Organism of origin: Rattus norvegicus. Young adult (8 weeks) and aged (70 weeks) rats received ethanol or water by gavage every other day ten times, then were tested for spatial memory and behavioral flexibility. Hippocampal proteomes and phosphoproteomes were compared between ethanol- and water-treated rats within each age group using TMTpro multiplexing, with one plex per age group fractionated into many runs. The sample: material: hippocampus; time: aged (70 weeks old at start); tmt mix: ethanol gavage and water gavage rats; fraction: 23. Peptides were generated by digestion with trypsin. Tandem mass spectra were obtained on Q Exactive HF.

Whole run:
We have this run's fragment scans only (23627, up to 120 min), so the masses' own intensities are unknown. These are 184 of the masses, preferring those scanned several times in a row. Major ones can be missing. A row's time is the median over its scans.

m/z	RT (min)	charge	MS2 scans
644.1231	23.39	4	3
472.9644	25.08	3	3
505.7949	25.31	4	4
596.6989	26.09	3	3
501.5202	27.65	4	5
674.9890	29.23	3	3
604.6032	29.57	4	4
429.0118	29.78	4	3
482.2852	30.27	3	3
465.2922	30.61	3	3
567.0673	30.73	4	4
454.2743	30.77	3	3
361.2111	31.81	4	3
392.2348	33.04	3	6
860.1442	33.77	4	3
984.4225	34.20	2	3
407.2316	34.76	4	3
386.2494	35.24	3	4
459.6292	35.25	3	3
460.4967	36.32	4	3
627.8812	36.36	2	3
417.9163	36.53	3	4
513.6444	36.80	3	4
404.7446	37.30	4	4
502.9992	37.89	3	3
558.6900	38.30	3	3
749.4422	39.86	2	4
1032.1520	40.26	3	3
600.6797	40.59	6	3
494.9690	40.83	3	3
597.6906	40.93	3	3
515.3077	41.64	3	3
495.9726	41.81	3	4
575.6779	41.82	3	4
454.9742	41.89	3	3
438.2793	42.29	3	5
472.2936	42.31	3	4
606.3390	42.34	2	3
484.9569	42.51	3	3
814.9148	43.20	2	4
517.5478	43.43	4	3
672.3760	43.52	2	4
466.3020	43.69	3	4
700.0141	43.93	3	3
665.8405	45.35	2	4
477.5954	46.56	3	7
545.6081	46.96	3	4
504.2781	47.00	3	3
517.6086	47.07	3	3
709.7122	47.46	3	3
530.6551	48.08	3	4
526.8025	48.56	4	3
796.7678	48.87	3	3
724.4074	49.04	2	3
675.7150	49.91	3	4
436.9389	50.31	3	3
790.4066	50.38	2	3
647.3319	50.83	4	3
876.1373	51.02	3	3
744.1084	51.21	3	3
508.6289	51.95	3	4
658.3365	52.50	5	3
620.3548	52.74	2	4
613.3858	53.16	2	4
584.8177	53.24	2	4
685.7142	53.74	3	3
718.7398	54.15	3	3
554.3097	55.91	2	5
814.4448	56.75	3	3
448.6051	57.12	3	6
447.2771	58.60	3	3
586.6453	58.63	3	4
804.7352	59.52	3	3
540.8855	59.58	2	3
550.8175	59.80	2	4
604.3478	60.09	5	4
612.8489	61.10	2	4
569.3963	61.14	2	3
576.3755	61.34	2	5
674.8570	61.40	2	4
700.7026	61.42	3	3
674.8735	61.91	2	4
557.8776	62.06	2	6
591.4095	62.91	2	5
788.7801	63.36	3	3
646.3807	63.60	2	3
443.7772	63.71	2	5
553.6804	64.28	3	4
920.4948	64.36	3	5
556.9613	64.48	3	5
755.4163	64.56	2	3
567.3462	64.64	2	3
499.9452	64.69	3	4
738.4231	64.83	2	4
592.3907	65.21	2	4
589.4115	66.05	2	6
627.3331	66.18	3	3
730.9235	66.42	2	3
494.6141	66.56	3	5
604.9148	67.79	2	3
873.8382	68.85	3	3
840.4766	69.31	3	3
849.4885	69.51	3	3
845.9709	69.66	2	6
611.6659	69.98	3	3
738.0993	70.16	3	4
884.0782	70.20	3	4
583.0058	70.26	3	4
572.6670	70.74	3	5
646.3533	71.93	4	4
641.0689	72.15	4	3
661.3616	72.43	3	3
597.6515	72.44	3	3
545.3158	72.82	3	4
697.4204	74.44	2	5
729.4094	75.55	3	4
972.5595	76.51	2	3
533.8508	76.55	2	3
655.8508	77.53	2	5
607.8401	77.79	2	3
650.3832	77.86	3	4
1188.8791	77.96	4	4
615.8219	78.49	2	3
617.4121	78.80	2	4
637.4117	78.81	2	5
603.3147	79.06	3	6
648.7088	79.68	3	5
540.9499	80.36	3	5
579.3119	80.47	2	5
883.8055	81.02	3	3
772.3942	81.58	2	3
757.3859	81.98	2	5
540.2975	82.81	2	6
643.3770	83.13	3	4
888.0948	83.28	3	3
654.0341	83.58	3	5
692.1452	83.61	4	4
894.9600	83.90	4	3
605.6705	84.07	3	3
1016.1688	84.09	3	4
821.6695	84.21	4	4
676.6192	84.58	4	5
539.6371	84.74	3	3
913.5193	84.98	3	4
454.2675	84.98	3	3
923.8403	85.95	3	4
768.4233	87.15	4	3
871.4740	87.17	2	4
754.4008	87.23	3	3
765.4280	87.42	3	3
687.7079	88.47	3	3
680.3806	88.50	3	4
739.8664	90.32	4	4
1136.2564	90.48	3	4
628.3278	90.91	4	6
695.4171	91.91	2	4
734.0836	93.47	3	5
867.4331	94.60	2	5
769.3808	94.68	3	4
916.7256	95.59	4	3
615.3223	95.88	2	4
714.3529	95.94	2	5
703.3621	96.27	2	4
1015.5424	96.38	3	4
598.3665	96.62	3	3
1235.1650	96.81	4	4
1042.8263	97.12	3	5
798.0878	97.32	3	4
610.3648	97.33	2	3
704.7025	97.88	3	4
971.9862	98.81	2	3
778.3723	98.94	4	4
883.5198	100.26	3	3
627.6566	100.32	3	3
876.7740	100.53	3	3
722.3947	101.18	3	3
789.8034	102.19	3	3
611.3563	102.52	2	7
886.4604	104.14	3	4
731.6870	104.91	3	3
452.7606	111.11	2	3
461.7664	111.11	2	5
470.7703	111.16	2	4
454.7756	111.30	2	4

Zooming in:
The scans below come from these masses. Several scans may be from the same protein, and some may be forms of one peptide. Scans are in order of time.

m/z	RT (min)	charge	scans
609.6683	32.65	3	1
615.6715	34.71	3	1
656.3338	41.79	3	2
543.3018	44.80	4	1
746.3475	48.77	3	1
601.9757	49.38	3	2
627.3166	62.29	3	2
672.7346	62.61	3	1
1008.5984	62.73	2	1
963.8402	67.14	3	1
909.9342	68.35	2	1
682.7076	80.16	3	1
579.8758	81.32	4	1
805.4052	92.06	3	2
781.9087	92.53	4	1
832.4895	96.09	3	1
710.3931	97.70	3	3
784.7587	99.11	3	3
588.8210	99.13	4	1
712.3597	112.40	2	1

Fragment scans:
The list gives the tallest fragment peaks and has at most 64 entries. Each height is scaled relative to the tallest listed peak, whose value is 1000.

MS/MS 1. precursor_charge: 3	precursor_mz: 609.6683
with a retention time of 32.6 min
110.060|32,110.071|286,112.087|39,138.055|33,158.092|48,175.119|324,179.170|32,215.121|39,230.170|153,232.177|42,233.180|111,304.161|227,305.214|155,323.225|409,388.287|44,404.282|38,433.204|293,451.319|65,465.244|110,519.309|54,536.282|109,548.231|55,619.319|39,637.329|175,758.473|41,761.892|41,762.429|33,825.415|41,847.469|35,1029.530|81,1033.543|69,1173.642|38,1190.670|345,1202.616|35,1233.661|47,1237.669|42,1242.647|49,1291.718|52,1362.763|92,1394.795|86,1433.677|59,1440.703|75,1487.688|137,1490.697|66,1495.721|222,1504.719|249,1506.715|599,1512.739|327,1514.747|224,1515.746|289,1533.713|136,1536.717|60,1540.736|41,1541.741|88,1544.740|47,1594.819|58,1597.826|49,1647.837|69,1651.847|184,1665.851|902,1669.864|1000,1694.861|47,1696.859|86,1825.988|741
Ion assignments: 175.119 -> y1, 304.161 -> y2, 433.204 -> y3, 548.231 -> y4, 1190.670 -> y7, 1291.718 -> y8, 1362.763 -> y9, 465.244 -> b1, 536.282 -> b2, 637.329 -> b3, 847.469 -> b5, 1394.795 -> b7, 762.429 -> b8++, 158.092 -> y1-NH3, 1173.642 -> y7-NH3, 619.319 -> b3-H2O, 758.473 -> internal-PLK[+304.2071]D, 112.087 -> imm. R-NH3, 305.214 -> whole tag
Leading candidate: [+304.2071]-C[+57.0215]ATPLK[+304.2071]DEER - 99%
From: Transformation/transcription domain-associated protein (Trrap, A0ABK0M266)

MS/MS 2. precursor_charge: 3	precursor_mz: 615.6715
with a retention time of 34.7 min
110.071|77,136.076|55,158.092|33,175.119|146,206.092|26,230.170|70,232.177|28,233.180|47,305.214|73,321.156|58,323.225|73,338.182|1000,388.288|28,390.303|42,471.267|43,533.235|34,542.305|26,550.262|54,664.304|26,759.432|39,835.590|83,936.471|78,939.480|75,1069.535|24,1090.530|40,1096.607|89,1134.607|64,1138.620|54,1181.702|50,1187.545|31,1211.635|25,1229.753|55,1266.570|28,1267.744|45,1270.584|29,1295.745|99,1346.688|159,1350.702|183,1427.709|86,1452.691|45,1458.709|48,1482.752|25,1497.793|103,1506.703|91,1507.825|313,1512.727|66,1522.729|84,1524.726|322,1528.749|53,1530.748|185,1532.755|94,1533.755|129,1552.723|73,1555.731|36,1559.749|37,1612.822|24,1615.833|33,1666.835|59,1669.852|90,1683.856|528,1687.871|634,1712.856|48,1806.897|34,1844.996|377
Ion assignments: 175.119 -> y1, 338.182 -> y2, 550.262 -> y4, 664.304 -> y5, 1096.607 -> y6, 1211.635 -> y7, 1427.709 -> y9, 1181.702 -> b5, 1295.745 -> b6, 1507.825 -> b8, 158.092 -> y1-NH3, 321.156 -> y2-NH3, 533.235 -> y4-NH3, 390.303 -> a1, 1267.744 -> a6, 1844.996 -> p, 759.432 -> internal-DK[+304.2071]NP, 136.076 -> imm. Y, 305.214 -> whole tag
Leading candidate: [+304.2071]-ISEDK[+304.2071]NPDYR - 99%
From: Junction plakoglobin (Jup, Q6P0K8)

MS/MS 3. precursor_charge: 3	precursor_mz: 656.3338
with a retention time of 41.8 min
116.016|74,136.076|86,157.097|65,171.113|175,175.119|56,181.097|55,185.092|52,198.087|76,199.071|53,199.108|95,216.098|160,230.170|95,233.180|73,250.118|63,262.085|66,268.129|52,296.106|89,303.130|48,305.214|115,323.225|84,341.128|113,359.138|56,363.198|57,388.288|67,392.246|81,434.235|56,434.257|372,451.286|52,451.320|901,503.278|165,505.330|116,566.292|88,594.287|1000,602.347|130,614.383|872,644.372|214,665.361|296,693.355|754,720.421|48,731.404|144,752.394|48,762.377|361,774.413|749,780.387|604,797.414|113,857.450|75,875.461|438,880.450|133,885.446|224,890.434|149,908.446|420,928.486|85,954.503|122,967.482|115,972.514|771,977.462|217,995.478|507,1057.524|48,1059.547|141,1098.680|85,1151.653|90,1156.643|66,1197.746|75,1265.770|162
Ion assignments: 451.320 -> y1, 614.383 -> y2, 774.413 -> y3, 875.461 -> y4, 972.514 -> y5, 1059.547 -> y6, 434.257 -> b1, 594.287 -> b2, 693.355 -> b3, 780.387 -> b4, 908.446 -> b5, 995.478 -> b6, 857.450 -> y4-H2O, 954.503 -> y5-H2O, 762.377 -> b4-H2O, 890.434 -> b5-H2O, 977.462 -> b6-H2O, 566.292 -> a2, 665.361 -> a3, 752.394 -> a4, 880.450 -> a5, 967.482 -> a6, 157.097 -> internal-SP-CO, 171.113 -> internal-PT-CO, 181.097 -> internal-PT-H2O, 185.092 -> internal-SP, 198.087 -> internal-SQ-H2O, 199.108 -> internal-PT, 216.098 -> internal-SQ, 262.085 -> internal-TC[+57.0215], 303.130 -> internal-SQS, 341.128 -> internal-PTC[+57.0215]-H2O, 359.138 -> internal-PTC[+57.0215], 136.076 -> imm. Y, 305.214 -> whole tag
Leading candidate: [+304.2071]-EC[+57.0215]VSQSPTC[+57.0215]YK[+304.2071] - 99%
From: NBAS subunit of NRZ tethering complex (Nbas, F1M0U5)

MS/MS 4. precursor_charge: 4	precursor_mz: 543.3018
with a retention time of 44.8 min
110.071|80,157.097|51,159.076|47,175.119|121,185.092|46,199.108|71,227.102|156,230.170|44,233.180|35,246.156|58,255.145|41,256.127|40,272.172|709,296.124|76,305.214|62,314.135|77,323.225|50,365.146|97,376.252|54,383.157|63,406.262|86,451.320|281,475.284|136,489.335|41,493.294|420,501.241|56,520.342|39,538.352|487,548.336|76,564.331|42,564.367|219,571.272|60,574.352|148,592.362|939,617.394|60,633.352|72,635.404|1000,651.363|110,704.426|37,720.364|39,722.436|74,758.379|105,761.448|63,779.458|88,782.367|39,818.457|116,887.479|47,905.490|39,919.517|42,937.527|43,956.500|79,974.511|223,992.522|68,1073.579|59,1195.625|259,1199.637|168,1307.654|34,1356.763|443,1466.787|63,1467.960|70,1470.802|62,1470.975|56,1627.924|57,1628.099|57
Ion assignments: 451.320 -> y1, 538.352 -> y2, 635.404 -> y3, 722.436 -> y4, 779.458 -> y5, 937.527 -> y7, 633.352 -> y11++, 406.262 -> b1, 493.294 -> b2, 592.362 -> b3, 818.457 -> b5, 905.490 -> b6, 992.522 -> b7, 520.342 -> y2-H2O, 617.394 -> y3-H2O, 704.426 -> y4-H2O, 761.448 -> y5-H2O, 919.517 -> y7-H2O, 475.284 -> b2-H2O, 574.352 -> b3-H2O, 887.479 -> b6-H2O, 974.511 -> b7-H2O, 1073.579 -> b8-H2O, 564.367 -> a3, 157.097 -> internal-SP-CO, 159.076 -> internal-GT, 185.092 -> internal-SP, 199.108 -> internal-PE-CO, 227.102 -> internal-PE, 296.124 -> internal-PES-H2O, 314.135 -> internal-PES, 571.272 -> internal-PESSVA, 305.214 -> whole tag
Leading candidate: [+304.2071]-TSVPESSVAAGTGSPSK[+304.2071] - 99%
From: LIM and calponin homology domains 1 (Limch1, A0A8I5XVC5)

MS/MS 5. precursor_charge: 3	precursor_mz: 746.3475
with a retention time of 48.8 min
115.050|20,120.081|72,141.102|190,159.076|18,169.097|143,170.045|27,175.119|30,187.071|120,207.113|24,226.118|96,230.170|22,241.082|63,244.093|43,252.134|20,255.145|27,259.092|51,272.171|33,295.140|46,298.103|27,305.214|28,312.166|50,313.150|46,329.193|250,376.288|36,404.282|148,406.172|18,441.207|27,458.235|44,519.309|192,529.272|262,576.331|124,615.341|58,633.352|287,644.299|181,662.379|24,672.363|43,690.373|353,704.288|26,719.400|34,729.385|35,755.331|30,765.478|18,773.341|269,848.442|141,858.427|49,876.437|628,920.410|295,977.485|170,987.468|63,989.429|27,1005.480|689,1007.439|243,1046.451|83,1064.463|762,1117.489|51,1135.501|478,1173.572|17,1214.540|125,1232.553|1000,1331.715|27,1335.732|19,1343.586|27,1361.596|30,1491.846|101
Ion assignments: 175.119 -> y1, 272.171 -> y2, 329.193 -> y3, 458.235 -> y4, 529.272 -> y5, 644.299 -> y6, 773.341 -> y7, 920.410 -> y8, 1007.439 -> y9, 1064.463 -> y10, 1135.501 -> y11, 1232.553 -> y12, 1361.596 -> y13, 404.282 -> b1, 519.309 -> b2, 576.331 -> b3, 633.352 -> b4, 690.373 -> b5, 876.437 -> b7, 1005.480 -> b8, 1173.572 -> b10, 255.145 -> y2-NH3, 312.166 -> y3-NH3, 441.207 -> y4-NH3, 755.331 -> y7-H2O, 989.429 -> y9-H2O, 1046.451 -> y10-H2O, 1117.489 -> y11-H2O, 1214.540 -> y12-H2O, 1343.586 -> y13-H2O, 615.341 -> b4-H2O, 672.363 -> b5-H2O, 729.385 -> b6-H2O, 858.427 -> b7-H2O, 987.468 -> b8-H2O, 376.288 -> a1, 662.379 -> a5, 848.442 -> a7, 977.485 -> a8, 115.050 -> internal-GG, 141.102 -> internal-PA-CO, 159.076 -> internal-GE-CO, 169.097 -> internal-PA, 187.071 -> internal-GE, 226.118 -> internal-PAG, 241.082 -> internal-EE-H2O, 244.093 -> internal-GGE, 259.092 -> internal-EE, 313.150 -> internal-PAGS, 120.081 -> imm. F, 305.214 -> whole tag
Leading candidate: [+304.2071]-VDGGGGEEPAGSFEDAEGPR - 99%
From: Potassium/sodium hyperpolarization-activated cyclic nucleotide-gated channel 1 (Hcn1, Q9JKB0)

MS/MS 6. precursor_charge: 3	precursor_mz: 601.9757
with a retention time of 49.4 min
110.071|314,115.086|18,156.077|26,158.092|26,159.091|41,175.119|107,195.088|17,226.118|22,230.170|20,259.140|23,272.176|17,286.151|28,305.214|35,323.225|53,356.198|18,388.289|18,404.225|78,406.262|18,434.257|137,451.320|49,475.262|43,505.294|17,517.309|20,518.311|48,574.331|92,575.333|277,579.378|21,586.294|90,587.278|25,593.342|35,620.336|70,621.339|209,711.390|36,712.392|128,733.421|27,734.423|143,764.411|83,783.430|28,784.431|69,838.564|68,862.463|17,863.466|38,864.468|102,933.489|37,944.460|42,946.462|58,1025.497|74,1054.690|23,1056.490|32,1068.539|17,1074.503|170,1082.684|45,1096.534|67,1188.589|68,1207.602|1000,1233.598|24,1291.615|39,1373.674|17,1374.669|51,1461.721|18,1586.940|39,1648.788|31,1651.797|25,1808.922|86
Ion assignments: 175.119 -> y1, 404.225 -> y4, 517.309 -> y5, 574.331 -> y6, 711.390 -> y7, 356.198 -> y7++, 434.257 -> b1, 620.336 -> b2, 733.421 -> b3, 862.463 -> b4, 158.092 -> y1-NH3, 259.140 -> y2-NH3, 764.411 -> y8-H2O, 406.262 -> a1, 110.071 -> imm. H, 159.091 -> imm. W, 305.214 -> whole tag
Leading candidate: [+304.2071]-EWIEC[+57.0215]AHGIGATR - 99%
From: NADH dehydrogenase [ubiquinone] iron-sulfur protein 5 (rCG_31129, A6IS32)

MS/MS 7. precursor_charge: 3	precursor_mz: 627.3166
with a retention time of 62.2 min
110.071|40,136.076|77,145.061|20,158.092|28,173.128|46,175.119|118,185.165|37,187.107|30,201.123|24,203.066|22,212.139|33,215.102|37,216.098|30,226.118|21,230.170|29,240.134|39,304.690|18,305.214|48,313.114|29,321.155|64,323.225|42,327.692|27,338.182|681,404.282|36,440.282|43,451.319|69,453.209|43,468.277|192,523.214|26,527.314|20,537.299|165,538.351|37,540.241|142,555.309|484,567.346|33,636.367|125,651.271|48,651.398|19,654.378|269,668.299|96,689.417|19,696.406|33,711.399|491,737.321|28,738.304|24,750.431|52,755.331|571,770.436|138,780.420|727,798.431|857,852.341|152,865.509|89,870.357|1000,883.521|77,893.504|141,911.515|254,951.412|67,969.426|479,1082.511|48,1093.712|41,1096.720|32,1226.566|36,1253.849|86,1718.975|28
Ion assignments: 175.119 -> y1, 338.182 -> y2, 453.209 -> y3, 540.241 -> y4, 668.299 -> y5, 755.331 -> y6, 870.357 -> y7, 969.426 -> y8, 1082.511 -> y9, 1226.566 -> y11, 468.277 -> b1, 555.309 -> b2, 654.378 -> b3, 711.399 -> b4, 798.431 -> b5, 911.515 -> b6, 158.092 -> y1-NH3, 321.155 -> y2-NH3, 523.214 -> y4-NH3, 651.271 -> y5-NH3, 737.321 -> y6-H2O, 738.304 -> y6-NH3, 852.341 -> y7-H2O, 951.412 -> y8-H2O, 537.299 -> b2-H2O, 636.367 -> b3-H2O, 780.420 -> b5-H2O, 893.504 -> b6-H2O, 440.282 -> a1, 527.314 -> a2, 770.436 -> a5, 883.521 -> a6, 145.061 -> internal-GS, 173.128 -> internal-SL-CO, 187.107 -> internal-SV, 201.123 -> internal-SL, 203.066 -> internal-DS, 215.102 -> internal-VD, 216.098 -> internal-SQ, 136.076 -> imm. Y, 305.214 -> whole tag
Leading candidate: [+304.2071]-YSVGSLVDSQSDYR - 99%
From: PTPRF interacting protein alpha 2 (Ppfia2, A0A8I6AM56)

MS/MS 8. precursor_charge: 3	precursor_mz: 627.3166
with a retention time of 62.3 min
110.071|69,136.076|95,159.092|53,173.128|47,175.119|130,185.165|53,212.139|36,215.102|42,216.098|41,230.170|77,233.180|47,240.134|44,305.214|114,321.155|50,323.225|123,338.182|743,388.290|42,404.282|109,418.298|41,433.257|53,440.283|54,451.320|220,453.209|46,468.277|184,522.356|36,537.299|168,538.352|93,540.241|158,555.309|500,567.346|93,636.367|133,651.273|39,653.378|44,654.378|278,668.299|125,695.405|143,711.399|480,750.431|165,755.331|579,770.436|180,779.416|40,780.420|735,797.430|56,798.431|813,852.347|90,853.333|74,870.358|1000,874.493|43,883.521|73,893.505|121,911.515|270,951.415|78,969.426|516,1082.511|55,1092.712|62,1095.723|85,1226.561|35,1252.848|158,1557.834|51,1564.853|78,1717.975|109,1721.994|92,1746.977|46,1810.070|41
The same precursor as scan 7 and at about the same time. Recurring here: that scan's y3, y4, y5, y6, y7, y8, y9 and y11.
Ion assignments: 175.119 -> y1, 338.182 -> y2, 453.209 -> y3, 540.241 -> y4, 668.299 -> y5, 755.331 -> y6, 870.358 -> y7, 969.426 -> y8, 1082.511 -> y9, 1226.561 -> y11, 468.277 -> b1, 555.309 -> b2, 654.378 -> b3, 711.399 -> b4, 798.431 -> b5, 911.515 -> b6, 321.155 -> y2-NH3, 651.273 -> y5-NH3, 852.347 -> y7-H2O, 853.333 -> y7-NH3, 951.415 -> y8-H2O, 537.299 -> b2-H2O, 636.367 -> b3-H2O, 780.420 -> b5-H2O, 893.505 -> b6-H2O, 440.283 -> a1, 770.436 -> a5, 883.521 -> a6, 215.102 -> internal-VD, 216.098 -> internal-SQ, 136.076 -> imm. Y, 305.214 -> whole tag
Leading candidate: [+304.2071]-YSVGSLVDSQSDYR - 99%
From: PTPRF interacting protein alpha 2 (Ppfia2, A0A8I6AM56)

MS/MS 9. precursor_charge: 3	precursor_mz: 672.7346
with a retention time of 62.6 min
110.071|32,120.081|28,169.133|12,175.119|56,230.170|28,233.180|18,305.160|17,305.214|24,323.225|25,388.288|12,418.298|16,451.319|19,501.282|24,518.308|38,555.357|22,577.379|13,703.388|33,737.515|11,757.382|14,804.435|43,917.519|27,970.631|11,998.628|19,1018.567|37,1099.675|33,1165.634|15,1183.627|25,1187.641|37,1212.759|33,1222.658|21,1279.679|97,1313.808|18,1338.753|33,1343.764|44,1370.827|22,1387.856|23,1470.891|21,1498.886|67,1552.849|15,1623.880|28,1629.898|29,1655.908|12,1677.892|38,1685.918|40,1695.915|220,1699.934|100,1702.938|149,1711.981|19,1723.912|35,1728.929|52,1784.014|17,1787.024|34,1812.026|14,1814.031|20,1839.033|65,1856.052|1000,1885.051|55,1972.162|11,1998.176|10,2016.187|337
Ion assignments: 175.119 -> y1, 518.308 -> y4, 703.388 -> y6, 804.435 -> y7, 917.519 -> y8, 1018.567 -> y9, 1165.634 -> y10, 1222.658 -> y11, 1279.679 -> y12, 737.515 -> b1, 998.628 -> b4, 1099.675 -> b5, 1212.759 -> b6, 1313.808 -> b7, 1370.827 -> b8, 1498.886 -> b9, 305.160 -> y2-NH3, 501.282 -> y4-NH3, 970.631 -> a4, 1470.891 -> a9, 2016.187 -> p, 120.081 -> imm. F, 305.214 -> whole tag
Leading candidate: [+304.2071]-K[+304.2071]GGFTLTGQPVFR - 99%
From: Sodium/calcium exchanger 1 (Slc8a1, A0A8I5ZXH4)

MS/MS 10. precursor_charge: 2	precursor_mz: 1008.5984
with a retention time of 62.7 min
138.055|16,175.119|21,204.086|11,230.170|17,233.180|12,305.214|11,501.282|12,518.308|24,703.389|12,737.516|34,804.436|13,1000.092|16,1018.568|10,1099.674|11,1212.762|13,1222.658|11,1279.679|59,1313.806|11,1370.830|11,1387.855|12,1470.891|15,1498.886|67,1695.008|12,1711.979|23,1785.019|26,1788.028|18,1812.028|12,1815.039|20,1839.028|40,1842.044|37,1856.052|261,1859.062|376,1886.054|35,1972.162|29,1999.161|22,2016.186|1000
The same neutral mass as scan 9, in a different charge state and at about the same time. The peaks in common include scan 9's b9, y1, y4, y6, y7, y9, y11 and y12.
Ion assignments: 175.119 -> y1, 518.308 -> y4, 703.389 -> y6, 804.436 -> y7, 1018.568 -> y9, 1222.658 -> y11, 1279.679 -> y12, 737.516 -> b1, 1099.674 -> b5, 1212.762 -> b6, 1313.806 -> b7, 1370.830 -> b8, 1498.886 -> b9, 1695.008 -> b11, 501.282 -> y4-NH3, 1470.891 -> a9, 1000.092 -> p-NH3++, 2016.186 -> p, 305.214 -> whole tag
Leading candidate: [+304.2071]-K[+304.2071]GGFTLTGQPVFR - 99%
From: Sodium/calcium exchanger 1 (Slc8a1, A0A8I5ZXH4)

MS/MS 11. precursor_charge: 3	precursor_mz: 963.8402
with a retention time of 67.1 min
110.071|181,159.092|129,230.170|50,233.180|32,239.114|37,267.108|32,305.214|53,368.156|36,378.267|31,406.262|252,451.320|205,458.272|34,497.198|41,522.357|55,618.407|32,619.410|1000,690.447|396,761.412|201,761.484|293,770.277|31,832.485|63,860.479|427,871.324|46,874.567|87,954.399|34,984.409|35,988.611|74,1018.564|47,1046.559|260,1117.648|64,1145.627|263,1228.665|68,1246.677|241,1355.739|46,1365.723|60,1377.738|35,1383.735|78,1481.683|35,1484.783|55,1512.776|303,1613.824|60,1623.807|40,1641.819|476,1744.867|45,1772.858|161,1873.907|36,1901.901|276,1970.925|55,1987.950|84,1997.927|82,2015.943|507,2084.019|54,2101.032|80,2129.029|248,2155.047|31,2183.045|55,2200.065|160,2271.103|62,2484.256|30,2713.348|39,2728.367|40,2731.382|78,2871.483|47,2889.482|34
Ion assignments: 451.320 -> y1, 522.357 -> y2, 619.410 -> y3, 690.447 -> y4, 761.484 -> y5, 874.567 -> y6, 988.611 -> y7, 1117.648 -> y8, 1377.738 -> y10, 2484.256 -> y20, 406.262 -> b1, 761.412 -> b5, 860.479 -> b6, 1046.559 -> b7, 1145.627 -> b8, 1246.677 -> b9, 1383.735 -> b10, 1512.776 -> b11, 1641.819 -> b12, 1772.858 -> b13, 1901.901 -> b14, 2015.943 -> b15, 2129.029 -> b16, 2200.065 -> b17, 2271.103 -> b18, 1228.665 -> b9-H2O, 1365.723 -> b10-H2O, 1623.807 -> b12-H2O, 1997.927 -> b15-H2O, 2183.045 -> b17-NH3, 378.267 -> a1, 832.485 -> a6, 1018.564 -> a7, 1355.739 -> a10, 1484.783 -> a11, 1613.824 -> a12, 1744.867 -> a13, 1873.907 -> a14, 1987.950 -> a15, 2101.032 -> a16, 239.114 -> internal-TH, 267.108 -> internal-HE, 368.156 -> internal-THE, 497.198 -> internal-THEE, 110.071 -> imm. H, 159.092 -> imm. W, 305.214 -> whole tag
Leading candidate: [+304.2071]-TPSGNVWVTHEEMENLAAPAK[+304.2071] - 99%
From: PTPRF interacting protein alpha 2 (Ppfia2, A0A8I6AM56)

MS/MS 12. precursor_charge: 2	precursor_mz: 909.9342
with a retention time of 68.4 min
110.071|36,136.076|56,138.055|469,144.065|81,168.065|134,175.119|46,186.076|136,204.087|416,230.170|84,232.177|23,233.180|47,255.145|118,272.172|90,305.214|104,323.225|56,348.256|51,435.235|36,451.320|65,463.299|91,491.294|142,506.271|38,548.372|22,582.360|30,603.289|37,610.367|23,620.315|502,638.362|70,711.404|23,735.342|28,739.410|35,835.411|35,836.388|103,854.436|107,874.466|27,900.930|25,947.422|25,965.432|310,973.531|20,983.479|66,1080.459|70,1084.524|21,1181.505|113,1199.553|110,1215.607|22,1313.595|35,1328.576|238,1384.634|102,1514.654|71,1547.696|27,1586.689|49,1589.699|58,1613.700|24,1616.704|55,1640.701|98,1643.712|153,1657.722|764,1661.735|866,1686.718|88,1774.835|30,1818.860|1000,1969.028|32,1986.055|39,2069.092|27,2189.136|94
Ion assignments: 175.119 -> y1, 272.172 -> y2, 435.235 -> y3, 506.271 -> y4, 620.315 -> y5, 735.342 -> y6, 836.388 -> y7, 965.432 -> y8, 1080.459 -> y9, 1181.505 -> y10, 1328.576 -> y11, 491.294 -> b1, 638.362 -> b2, 739.410 -> b3, 854.436 -> b4, 983.479 -> b5, 1084.524 -> b6, 1199.553 -> b7, 1313.595 -> b8, 1384.634 -> b9, 1547.696 -> b10, 255.145 -> y2-NH3, 603.289 -> y5-NH3, 947.422 -> y8-H2O, 463.299 -> a1, 610.367 -> a2, 900.930 -> p-H2O++, 1818.860 -> p, 136.076 -> imm. Y, 305.214 -> whole tag
Leading candidate: [+304.2071]-WFTDETDNAYPR - 99%
From: Calcium-activated potassium channel subunit alpha-1 (Kcnma1, F1LNC7)

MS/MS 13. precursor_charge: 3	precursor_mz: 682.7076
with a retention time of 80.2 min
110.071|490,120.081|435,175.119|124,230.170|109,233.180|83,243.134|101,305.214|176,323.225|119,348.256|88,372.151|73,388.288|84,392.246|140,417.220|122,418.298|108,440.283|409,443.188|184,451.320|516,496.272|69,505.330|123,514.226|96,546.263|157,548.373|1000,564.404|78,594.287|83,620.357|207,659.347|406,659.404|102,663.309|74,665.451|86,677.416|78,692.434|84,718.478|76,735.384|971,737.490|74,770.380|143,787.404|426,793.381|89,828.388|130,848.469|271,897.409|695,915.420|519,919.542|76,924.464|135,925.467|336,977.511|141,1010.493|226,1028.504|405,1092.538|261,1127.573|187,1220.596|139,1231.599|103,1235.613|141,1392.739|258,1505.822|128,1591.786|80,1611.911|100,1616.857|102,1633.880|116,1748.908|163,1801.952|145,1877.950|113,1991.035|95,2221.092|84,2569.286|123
Ion assignments: 451.320 -> y1, 548.373 -> y2, 677.416 -> y3, 919.542 -> y5, 594.287 -> b2, 828.388 -> b4, 915.420 -> b5, 1028.504 -> b6, 1127.573 -> b7, 659.404 -> y3-H2O, 663.309 -> b3-H2O, 897.409 -> b5-H2O, 1010.493 -> b6-H2O, 120.081 -> imm. F, 305.214 -> whole tag
Leading candidate: [+304.2071]-EC[+57.0215]SFSLVLEEPK[+304.2071] - 99%
From: Sodium/calcium exchanger 1 (Slc8a1, A0A8I5ZXH4)

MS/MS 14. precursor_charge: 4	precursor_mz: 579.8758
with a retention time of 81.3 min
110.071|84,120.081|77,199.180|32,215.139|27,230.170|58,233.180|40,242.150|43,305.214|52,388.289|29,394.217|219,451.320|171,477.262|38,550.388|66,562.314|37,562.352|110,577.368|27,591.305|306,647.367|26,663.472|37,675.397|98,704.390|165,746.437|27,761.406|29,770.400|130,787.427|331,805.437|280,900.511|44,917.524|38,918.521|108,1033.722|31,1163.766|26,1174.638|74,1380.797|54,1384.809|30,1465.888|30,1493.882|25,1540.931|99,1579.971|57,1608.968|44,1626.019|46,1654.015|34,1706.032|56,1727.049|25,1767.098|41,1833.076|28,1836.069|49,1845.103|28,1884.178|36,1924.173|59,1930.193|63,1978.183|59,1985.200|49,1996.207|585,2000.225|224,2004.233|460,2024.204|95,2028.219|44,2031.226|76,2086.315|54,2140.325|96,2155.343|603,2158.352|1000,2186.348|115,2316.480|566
Ion assignments: none made
Leading candidate: unknown

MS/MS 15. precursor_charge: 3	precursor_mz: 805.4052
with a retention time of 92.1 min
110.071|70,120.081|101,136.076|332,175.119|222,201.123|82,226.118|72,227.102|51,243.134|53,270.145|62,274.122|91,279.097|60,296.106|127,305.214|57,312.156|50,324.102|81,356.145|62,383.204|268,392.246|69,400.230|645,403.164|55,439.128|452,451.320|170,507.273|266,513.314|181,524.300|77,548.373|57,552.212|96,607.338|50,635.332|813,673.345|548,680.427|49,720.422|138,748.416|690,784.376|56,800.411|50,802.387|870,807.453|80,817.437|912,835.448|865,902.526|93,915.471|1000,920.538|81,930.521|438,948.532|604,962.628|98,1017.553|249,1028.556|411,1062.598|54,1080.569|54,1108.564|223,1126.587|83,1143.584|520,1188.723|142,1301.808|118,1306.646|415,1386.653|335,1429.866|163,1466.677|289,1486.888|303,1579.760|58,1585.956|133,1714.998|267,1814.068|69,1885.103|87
Ion assignments: 175.119 -> y1, 400.230 -> y3, 513.314 -> y4, 673.345 -> y5, 802.387 -> y6, 915.471 -> y7, 1028.556 -> y8, 1143.584 -> y9, 1306.646 -> y10, 1466.677 -> y11, 1579.760 -> y12, 392.246 -> b1, 507.273 -> b2, 635.332 -> b3, 748.416 -> b4, 835.448 -> b5, 948.532 -> b6, 1108.564 -> b7, 1386.653 -> b9, 383.204 -> y3-NH3, 784.376 -> y6-H2O, 817.437 -> b5-H2O, 930.521 -> b6-H2O, 607.338 -> a3, 720.422 -> a4, 807.453 -> a5, 920.538 -> a6, 1080.569 -> a7, 201.123 -> internal-LS, 226.118 -> internal-PQ, 243.134 -> internal-LE, 274.122 -> internal-LC[+57.0215], 279.097 -> internal-YD, 296.106 -> internal-C[+57.0215]Y-CO, 324.102 -> internal-C[+57.0215]Y, 403.164 -> internal-LEC[+57.0215], 439.128 -> internal-C[+57.0215]YD, 552.212 -> internal-LC[+57.0215]YD, 136.076 -> imm. Y, 305.214 -> whole tag
Leading candidate: [+304.2071]-SDQLSLC[+57.0215]YDILEC[+57.0215]LPQR - 99%
From: NBAS subunit of NRZ tethering complex (Nbas, F1M0U5)

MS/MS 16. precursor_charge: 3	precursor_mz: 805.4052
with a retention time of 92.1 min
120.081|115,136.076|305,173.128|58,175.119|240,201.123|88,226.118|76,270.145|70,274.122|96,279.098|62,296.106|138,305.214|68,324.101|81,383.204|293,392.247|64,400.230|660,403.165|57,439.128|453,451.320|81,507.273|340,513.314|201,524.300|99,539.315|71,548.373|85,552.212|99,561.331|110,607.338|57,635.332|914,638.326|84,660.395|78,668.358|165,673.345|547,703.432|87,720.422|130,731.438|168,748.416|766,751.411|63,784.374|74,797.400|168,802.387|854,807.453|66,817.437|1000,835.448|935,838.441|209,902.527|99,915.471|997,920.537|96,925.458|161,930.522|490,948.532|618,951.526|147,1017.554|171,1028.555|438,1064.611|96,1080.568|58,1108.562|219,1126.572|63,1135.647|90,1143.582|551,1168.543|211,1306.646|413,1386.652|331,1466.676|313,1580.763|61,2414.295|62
The same precursor as scan 15 and at about the same time. Recurring here: scan 15's y4, y5, y6, y7, y8, y9, y10 and y11.
Ion assignments: 175.119 -> y1, 400.230 -> y3, 513.314 -> y4, 673.345 -> y5, 802.387 -> y6, 915.471 -> y7, 1028.555 -> y8, 1143.582 -> y9, 1306.646 -> y10, 1466.676 -> y11, 392.247 -> b1, 507.273 -> b2, 635.332 -> b3, 748.416 -> b4, 835.448 -> b5, 948.532 -> b6, 1108.562 -> b7, 1386.652 -> b9, 383.204 -> y3-NH3, 784.374 -> y6-H2O, 817.437 -> b5-H2O, 930.522 -> b6-H2O, 607.338 -> a3, 720.422 -> a4, 807.453 -> a5, 920.537 -> a6, 1080.568 -> a7, 173.128 -> internal-LS-CO, 201.123 -> internal-LS, 226.118 -> internal-PQ, 274.122 -> internal-LC[+57.0215], 279.098 -> internal-YD, 296.106 -> internal-C[+57.0215]Y-CO, 324.101 -> internal-C[+57.0215]Y, 403.165 -> internal-LEC[+57.0215], 439.128 -> internal-C[+57.0215]YD, 552.212 -> internal-LC[+57.0215]YD, 136.076 -> imm. Y, 305.214 -> whole tag
Leading candidate: [+304.2071]-SDQLSLC[+57.0215]YDILEC[+57.0215]LPQR - 99%
From: NBAS subunit of NRZ tethering complex (Nbas, F1M0U5)
Further peaks fit a co-eluting peptide: [+304.2071]-YAEEQQDLALLSISTFQR (3+), giving 539.315 -> b2, 638.326 -> y5, 668.358 -> b3, 751.411 -> y6, 797.400 -> b4, 838.441 -> y7, 925.458 -> b5, 951.526 -> y8, 1064.611 -> y9, 1135.647 -> y10, 1168.543 -> b7

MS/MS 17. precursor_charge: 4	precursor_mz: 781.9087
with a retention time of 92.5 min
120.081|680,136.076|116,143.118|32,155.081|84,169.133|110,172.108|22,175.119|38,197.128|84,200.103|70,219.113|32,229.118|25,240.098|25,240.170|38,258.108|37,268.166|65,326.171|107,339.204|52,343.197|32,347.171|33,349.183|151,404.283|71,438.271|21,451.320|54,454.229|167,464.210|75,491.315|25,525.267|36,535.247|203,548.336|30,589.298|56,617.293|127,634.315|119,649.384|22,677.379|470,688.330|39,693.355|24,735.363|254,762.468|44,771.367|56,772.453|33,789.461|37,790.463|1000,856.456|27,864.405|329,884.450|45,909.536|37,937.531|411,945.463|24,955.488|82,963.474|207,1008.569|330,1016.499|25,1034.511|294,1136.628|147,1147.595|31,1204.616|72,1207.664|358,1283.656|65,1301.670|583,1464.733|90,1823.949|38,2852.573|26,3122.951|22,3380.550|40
Ion assignments: 175.119 -> y1, 349.183 -> y3, 464.210 -> y4, 535.247 -> y5, 634.315 -> y6, 735.363 -> y7, 864.405 -> y8, 963.474 -> y9, 1034.511 -> y10, 1147.595 -> y11, 1204.616 -> y12, 1301.670 -> y13, 1464.733 -> y14, 404.283 -> b1, 491.315 -> b2, 548.336 -> b3, 677.379 -> b4, 790.463 -> b5, 937.531 -> b6, 1008.569 -> b7, 1136.628 -> b8, 1207.664 -> b9, 1823.949 -> b14, 617.293 -> y6-NH3, 945.463 -> y9-H2O, 1016.499 -> y10-H2O, 1283.656 -> y13-H2O, 772.453 -> b5-H2O, 649.384 -> a4, 762.468 -> a5, 909.536 -> a6, 155.081 -> internal-PG, 169.133 -> internal-PV-CO, 172.108 -> internal-AQ-CO, 197.128 -> internal-PV, 200.103 -> internal-AQ, 219.113 -> internal-FA, 229.118 -> internal-VE, 240.098 -> internal-EQ-H2O, 258.108 -> internal-EQ, 268.166 -> internal-APV, 326.171 -> internal-PVE, 339.204 -> internal-PGIA, 347.171 -> internal-FAQ, 438.271 -> internal-PGIAV, 454.229 -> internal-PVEQ, 120.081 -> imm. F, 136.076 -> imm. Y
Leading candidate: [+304.2071]-VSGELFAQAPVEQYPGIAVETVADSSR - 99%
From: Adaptin ear-binding coat-associated protein 1 (Necap1, P69682)

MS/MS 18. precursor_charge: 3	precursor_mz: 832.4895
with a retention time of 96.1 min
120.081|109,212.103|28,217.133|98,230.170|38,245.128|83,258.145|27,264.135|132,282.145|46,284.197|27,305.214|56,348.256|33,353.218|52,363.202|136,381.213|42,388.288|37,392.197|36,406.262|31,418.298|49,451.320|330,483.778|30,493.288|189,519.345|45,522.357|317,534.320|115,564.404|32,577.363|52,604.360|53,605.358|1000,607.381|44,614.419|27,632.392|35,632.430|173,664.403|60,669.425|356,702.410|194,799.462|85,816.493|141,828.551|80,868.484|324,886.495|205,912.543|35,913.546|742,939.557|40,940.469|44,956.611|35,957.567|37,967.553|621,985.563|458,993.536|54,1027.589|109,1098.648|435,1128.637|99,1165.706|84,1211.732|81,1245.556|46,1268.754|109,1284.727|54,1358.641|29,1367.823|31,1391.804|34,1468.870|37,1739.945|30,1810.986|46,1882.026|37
Ion assignments: 451.320 -> y1, 522.357 -> y2, 669.425 -> y3, 816.493 -> y4, 913.546 -> y5, 1027.589 -> y6, 1128.637 -> y7, 1284.727 -> y9, 406.262 -> b1, 534.320 -> b2, 605.358 -> b3, 702.410 -> b4, 799.462 -> b5, 886.495 -> b6, 985.563 -> b7, 1098.648 -> b8, 1211.732 -> b9, 1268.754 -> b10, 1367.823 -> b11, 1468.870 -> b12, 868.484 -> b6-H2O, 967.553 -> b7-H2O, 577.363 -> a3, 957.567 -> a7, 212.103 -> internal-NP, 217.133 -> internal-PF-CO, 245.128 -> internal-PF, 258.145 -> internal-GVT, 264.135 -> internal-PPS-H2O, 282.145 -> internal-PPS, 284.197 -> internal-ILG, 381.213 -> internal-PPSV, 392.197 -> internal-PFF, 607.381 -> internal-PPSVIL, 120.081 -> imm. F, 305.214 -> whole tag
Leading candidate: [+304.2071]-TQAPPSVILGVTNPFFAK[+304.2071] - 99%
From: DENN domain containing 6A (Dennd6a, D4A544)

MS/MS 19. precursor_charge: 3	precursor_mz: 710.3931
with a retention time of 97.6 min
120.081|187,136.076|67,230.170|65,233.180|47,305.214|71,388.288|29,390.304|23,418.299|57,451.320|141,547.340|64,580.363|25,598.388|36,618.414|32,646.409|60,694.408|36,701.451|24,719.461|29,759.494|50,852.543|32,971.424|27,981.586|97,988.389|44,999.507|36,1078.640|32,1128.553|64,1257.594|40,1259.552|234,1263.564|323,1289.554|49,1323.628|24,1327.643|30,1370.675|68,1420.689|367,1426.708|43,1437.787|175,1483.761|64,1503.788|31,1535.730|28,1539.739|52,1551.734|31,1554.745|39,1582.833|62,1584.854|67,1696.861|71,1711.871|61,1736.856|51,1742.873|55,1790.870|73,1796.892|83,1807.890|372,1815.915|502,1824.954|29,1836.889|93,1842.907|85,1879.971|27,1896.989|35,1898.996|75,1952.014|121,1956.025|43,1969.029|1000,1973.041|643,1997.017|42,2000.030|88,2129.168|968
Ion assignments: 451.320 -> y1, 598.388 -> y2, 1128.553 -> y6, 1257.594 -> y7, 1370.675 -> y8, 1483.761 -> y9, 1582.833 -> y10, 1711.871 -> y11, 418.299 -> b1, 547.340 -> b2, 646.409 -> b3, 759.494 -> b4, 390.304 -> a1, 618.414 -> a3, 2129.168 -> p, 120.081 -> imm. F, 136.076 -> imm. Y, 305.214 -> whole tag
Leading candidate: [+304.2071]-LEVIIEESYEFK[+304.2071], carrying a sodium ion in place of a proton (+21.982 Da) at an undetermined site - 40%
From: Sodium/calcium exchanger 1 (Slc8a1, A0A8I5ZXH4) (or a close relative), if the peptide is right

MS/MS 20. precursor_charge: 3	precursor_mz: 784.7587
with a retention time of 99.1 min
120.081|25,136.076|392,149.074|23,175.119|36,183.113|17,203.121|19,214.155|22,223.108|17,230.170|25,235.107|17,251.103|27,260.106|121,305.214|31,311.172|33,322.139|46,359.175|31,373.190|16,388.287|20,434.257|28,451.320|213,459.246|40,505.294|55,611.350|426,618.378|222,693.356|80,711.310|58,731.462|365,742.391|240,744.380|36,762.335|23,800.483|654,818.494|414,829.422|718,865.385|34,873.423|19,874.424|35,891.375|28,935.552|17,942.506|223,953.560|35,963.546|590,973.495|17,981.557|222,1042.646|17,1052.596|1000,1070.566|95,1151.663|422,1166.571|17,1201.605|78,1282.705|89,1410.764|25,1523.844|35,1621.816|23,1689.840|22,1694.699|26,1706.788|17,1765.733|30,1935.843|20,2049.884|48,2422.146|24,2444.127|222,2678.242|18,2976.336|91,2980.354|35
Ion assignments: 451.320 -> y1, 611.350 -> y2, 742.391 -> y3, 829.422 -> y4, 942.506 -> y5, 1070.566 -> y6, 1201.605 -> y7, 1621.816 -> y11, 434.257 -> b1, 505.294 -> b2, 618.378 -> b3, 731.462 -> b4, 818.494 -> b5, 981.557 -> b6, 1052.596 -> b7, 1151.663 -> b8, 1282.705 -> b9, 1410.764 -> b10, 1523.844 -> b11, 800.483 -> b5-H2O, 963.546 -> b6-H2O, 953.560 -> a6, 223.108 -> internal-SY-CO, 235.107 -> internal-YA, 251.103 -> internal-SY, 260.106 -> internal-MQ, 322.139 -> internal-SYA, 359.175 -> internal-VMQ, 373.190 -> internal-MQI, 136.076 -> imm. Y, 305.214 -> whole tag
Leading candidate: [+304.2071]-EALISYAVMQISMC[+57.0215]K[+304.2071] - 99%
From: Sorting nexin 4 (Snx4, E9PU13)

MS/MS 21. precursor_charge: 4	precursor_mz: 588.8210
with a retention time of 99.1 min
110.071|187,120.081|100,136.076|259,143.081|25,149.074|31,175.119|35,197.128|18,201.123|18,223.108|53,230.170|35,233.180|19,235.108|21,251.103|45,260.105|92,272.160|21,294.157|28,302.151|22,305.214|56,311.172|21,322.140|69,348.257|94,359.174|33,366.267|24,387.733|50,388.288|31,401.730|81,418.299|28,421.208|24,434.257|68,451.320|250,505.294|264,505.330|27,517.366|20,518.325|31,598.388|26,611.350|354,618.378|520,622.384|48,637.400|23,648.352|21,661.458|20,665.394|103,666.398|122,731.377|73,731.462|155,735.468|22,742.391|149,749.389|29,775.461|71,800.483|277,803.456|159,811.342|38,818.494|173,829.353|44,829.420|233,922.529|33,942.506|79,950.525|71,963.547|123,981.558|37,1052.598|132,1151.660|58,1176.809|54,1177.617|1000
Same neutral mass as scan 20, in a different charge state and at about the same time. Recurring here: scan 20's b6, b7, b8, y1, y2, y3, y4 and y5.
Ion assignments: 451.320 -> y1, 611.350 -> y2, 742.391 -> y3, 829.420 -> y4, 942.506 -> y5, 434.257 -> b1, 505.294 -> b2, 618.378 -> b3, 731.462 -> b4, 818.494 -> b5, 981.558 -> b6, 1052.598 -> b7, 1151.660 -> b8, 800.483 -> b5-H2O, 963.547 -> b6-H2O, 201.123 -> internal-IS, 223.108 -> internal-SY-CO, 235.108 -> internal-YA, 251.103 -> internal-SY, 260.105 -> internal-MQ, 302.151 -> internal-AVM, 322.140 -> internal-SYA, 359.174 -> internal-VMQ, 421.208 -> internal-SYAV, 136.076 -> imm. Y, 305.214 -> whole tag
Leading candidate: [+304.2071]-EALISYAVMQISMC[+57.0215]K[+304.2071] - 99%
From: Sorting nexin 4 (Snx4, E9PU13)

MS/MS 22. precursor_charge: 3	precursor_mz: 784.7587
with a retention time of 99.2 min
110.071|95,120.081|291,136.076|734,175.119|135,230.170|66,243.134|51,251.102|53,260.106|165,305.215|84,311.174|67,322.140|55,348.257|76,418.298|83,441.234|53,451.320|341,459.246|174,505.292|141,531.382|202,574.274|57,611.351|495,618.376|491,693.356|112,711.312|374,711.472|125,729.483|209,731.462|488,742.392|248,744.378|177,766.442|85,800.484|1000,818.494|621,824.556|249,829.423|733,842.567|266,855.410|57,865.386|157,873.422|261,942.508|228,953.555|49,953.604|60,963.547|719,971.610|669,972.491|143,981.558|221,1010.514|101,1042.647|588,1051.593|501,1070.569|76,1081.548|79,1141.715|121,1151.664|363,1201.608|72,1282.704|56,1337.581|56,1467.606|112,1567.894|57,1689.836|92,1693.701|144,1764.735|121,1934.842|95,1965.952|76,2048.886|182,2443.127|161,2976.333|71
Same precursor as scan 20 and at about the same time. Shared peaks include that scan's b9, y1, y2, y3, y4, y5, y6 and y7.
Ion assignments: 451.320 -> y1, 611.351 -> y2, 742.392 -> y3, 829.423 -> y4, 942.508 -> y5, 1070.569 -> y6, 1201.608 -> y7, 505.292 -> b2, 618.376 -> b3, 731.462 -> b4, 818.494 -> b5, 981.558 -> b6, 1151.664 -> b8, 1282.704 -> b9, 800.484 -> b5-H2O, 963.547 -> b6-H2O, 251.102 -> internal-SY, 260.106 -> internal-MQ, 322.140 -> internal-SYA, 136.076 -> imm. Y, 305.215 -> whole tag
Leading candidate: [+304.2071]-EALISYAVMQISMC[+57.0215]K[+304.2071] - 99%
From: Sorting nexin 4 (Snx4, E9PU13)

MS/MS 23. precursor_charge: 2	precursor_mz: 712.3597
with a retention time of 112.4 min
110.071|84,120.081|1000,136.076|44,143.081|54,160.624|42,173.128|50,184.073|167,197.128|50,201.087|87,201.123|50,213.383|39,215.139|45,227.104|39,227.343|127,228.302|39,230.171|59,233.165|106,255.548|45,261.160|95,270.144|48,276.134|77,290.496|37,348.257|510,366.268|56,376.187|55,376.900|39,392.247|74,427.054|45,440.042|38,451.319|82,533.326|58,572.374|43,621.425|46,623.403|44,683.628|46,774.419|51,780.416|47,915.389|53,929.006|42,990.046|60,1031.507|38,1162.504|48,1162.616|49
Ion assignments: none made
Leading candidate: unassigned

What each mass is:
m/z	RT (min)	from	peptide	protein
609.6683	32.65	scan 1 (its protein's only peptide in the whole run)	[+304.2071]-C[+57.0215]ATPLK[+304.2071]DEER	Trrap (rests on one peptide)
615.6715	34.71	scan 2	[+304.2071]-ISEDK[+304.2071]NPDYR	Jup
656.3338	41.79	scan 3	[+304.2071]-EC[+57.0215]VSQSPTC[+57.0215]YK[+304.2071]	Nbas
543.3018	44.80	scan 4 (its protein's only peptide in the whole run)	[+304.2071]-TSVPESSVAAGTGSPSK[+304.2071]	Limch1 (rests on one peptide)
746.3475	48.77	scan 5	[+304.2071]-VDGGGGEEPAGSFEDAEGPR	Hcn1
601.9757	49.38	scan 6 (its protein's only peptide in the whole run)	[+304.2071]-EWIEC[+57.0215]AHGIGATR	NADH dehydrogenase [ubiquinone] iron-sulfur protein 5 (A6IS32) (rests on one peptide)
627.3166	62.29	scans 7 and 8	[+304.2071]-YSVGSLVDSQSDYR	Ppfia2
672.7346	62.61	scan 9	[+304.2071]-K[+304.2071]GGFTLTGQPVFR	Slc8a1
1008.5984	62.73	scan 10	[+304.2071]-K[+304.2071]GGFTLTGQPVFR	Slc8a1
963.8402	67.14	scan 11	[+304.2071]-TPSGNVWVTHEEMENLAAPAK[+304.2071]	Ppfia2
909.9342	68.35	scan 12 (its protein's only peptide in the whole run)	[+304.2071]-WFTDETDNAYPR	Kcnma1 (rests on one peptide)
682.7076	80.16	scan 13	[+304.2071]-EC[+57.0215]SFSLVLEEPK[+304.2071]	Slc8a1
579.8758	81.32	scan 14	unassigned	-
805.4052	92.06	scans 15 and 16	[+304.2071]-SDQLSLC[+57.0215]YDILEC[+57.0215]LPQR	Nbas
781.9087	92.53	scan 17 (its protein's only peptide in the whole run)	[+304.2071]-VSGELFAQAPVEQYPGIAVETVADSSR	Necap1 (rests on one peptide)
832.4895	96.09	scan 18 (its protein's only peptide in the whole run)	[+304.2071]-TQAPPSVILGVTNPFFAK[+304.2071]	Dennd6a (rests on one peptide)
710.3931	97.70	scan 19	[+304.2071]-LEVIIEESYEFK[+304.2071] with a sodium ion in place of a proton (+21.982 Da); the site is not settled (only a guess)	Slc8a1 (or a close relative), if the peptide is right
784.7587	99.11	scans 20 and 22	[+304.2071]-EALISYAVMQISMC[+57.0215]K[+304.2071]	Snx4
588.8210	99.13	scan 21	[+304.2071]-EALISYAVMQISMC[+57.0215]K[+304.2071]	Snx4
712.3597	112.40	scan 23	unassigned	-

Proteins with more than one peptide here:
- Scans 3, 15 and 16: 2 peptides of NBAS subunit of NRZ tethering complex (Nbas, F1M0U5). These scans cover residues 1039-1055 and 1281-1291 of its 2393 residues.
- Scans 7, 8 and 11: 2 peptides of PTPRF interacting protein alpha 2 (Ppfia2, A0A8I6AM56). These scans cover residues 561-574 and 979-999 of its 1261 residues.
- Scans 9, 10 and 13: 2 peptides of Sodium/calcium exchanger 1 (Slc8a1, A0A8I5ZXH4). These scans cover residues 616-627 and 634-646 of its 965 residues. Scan 19 may belong here too.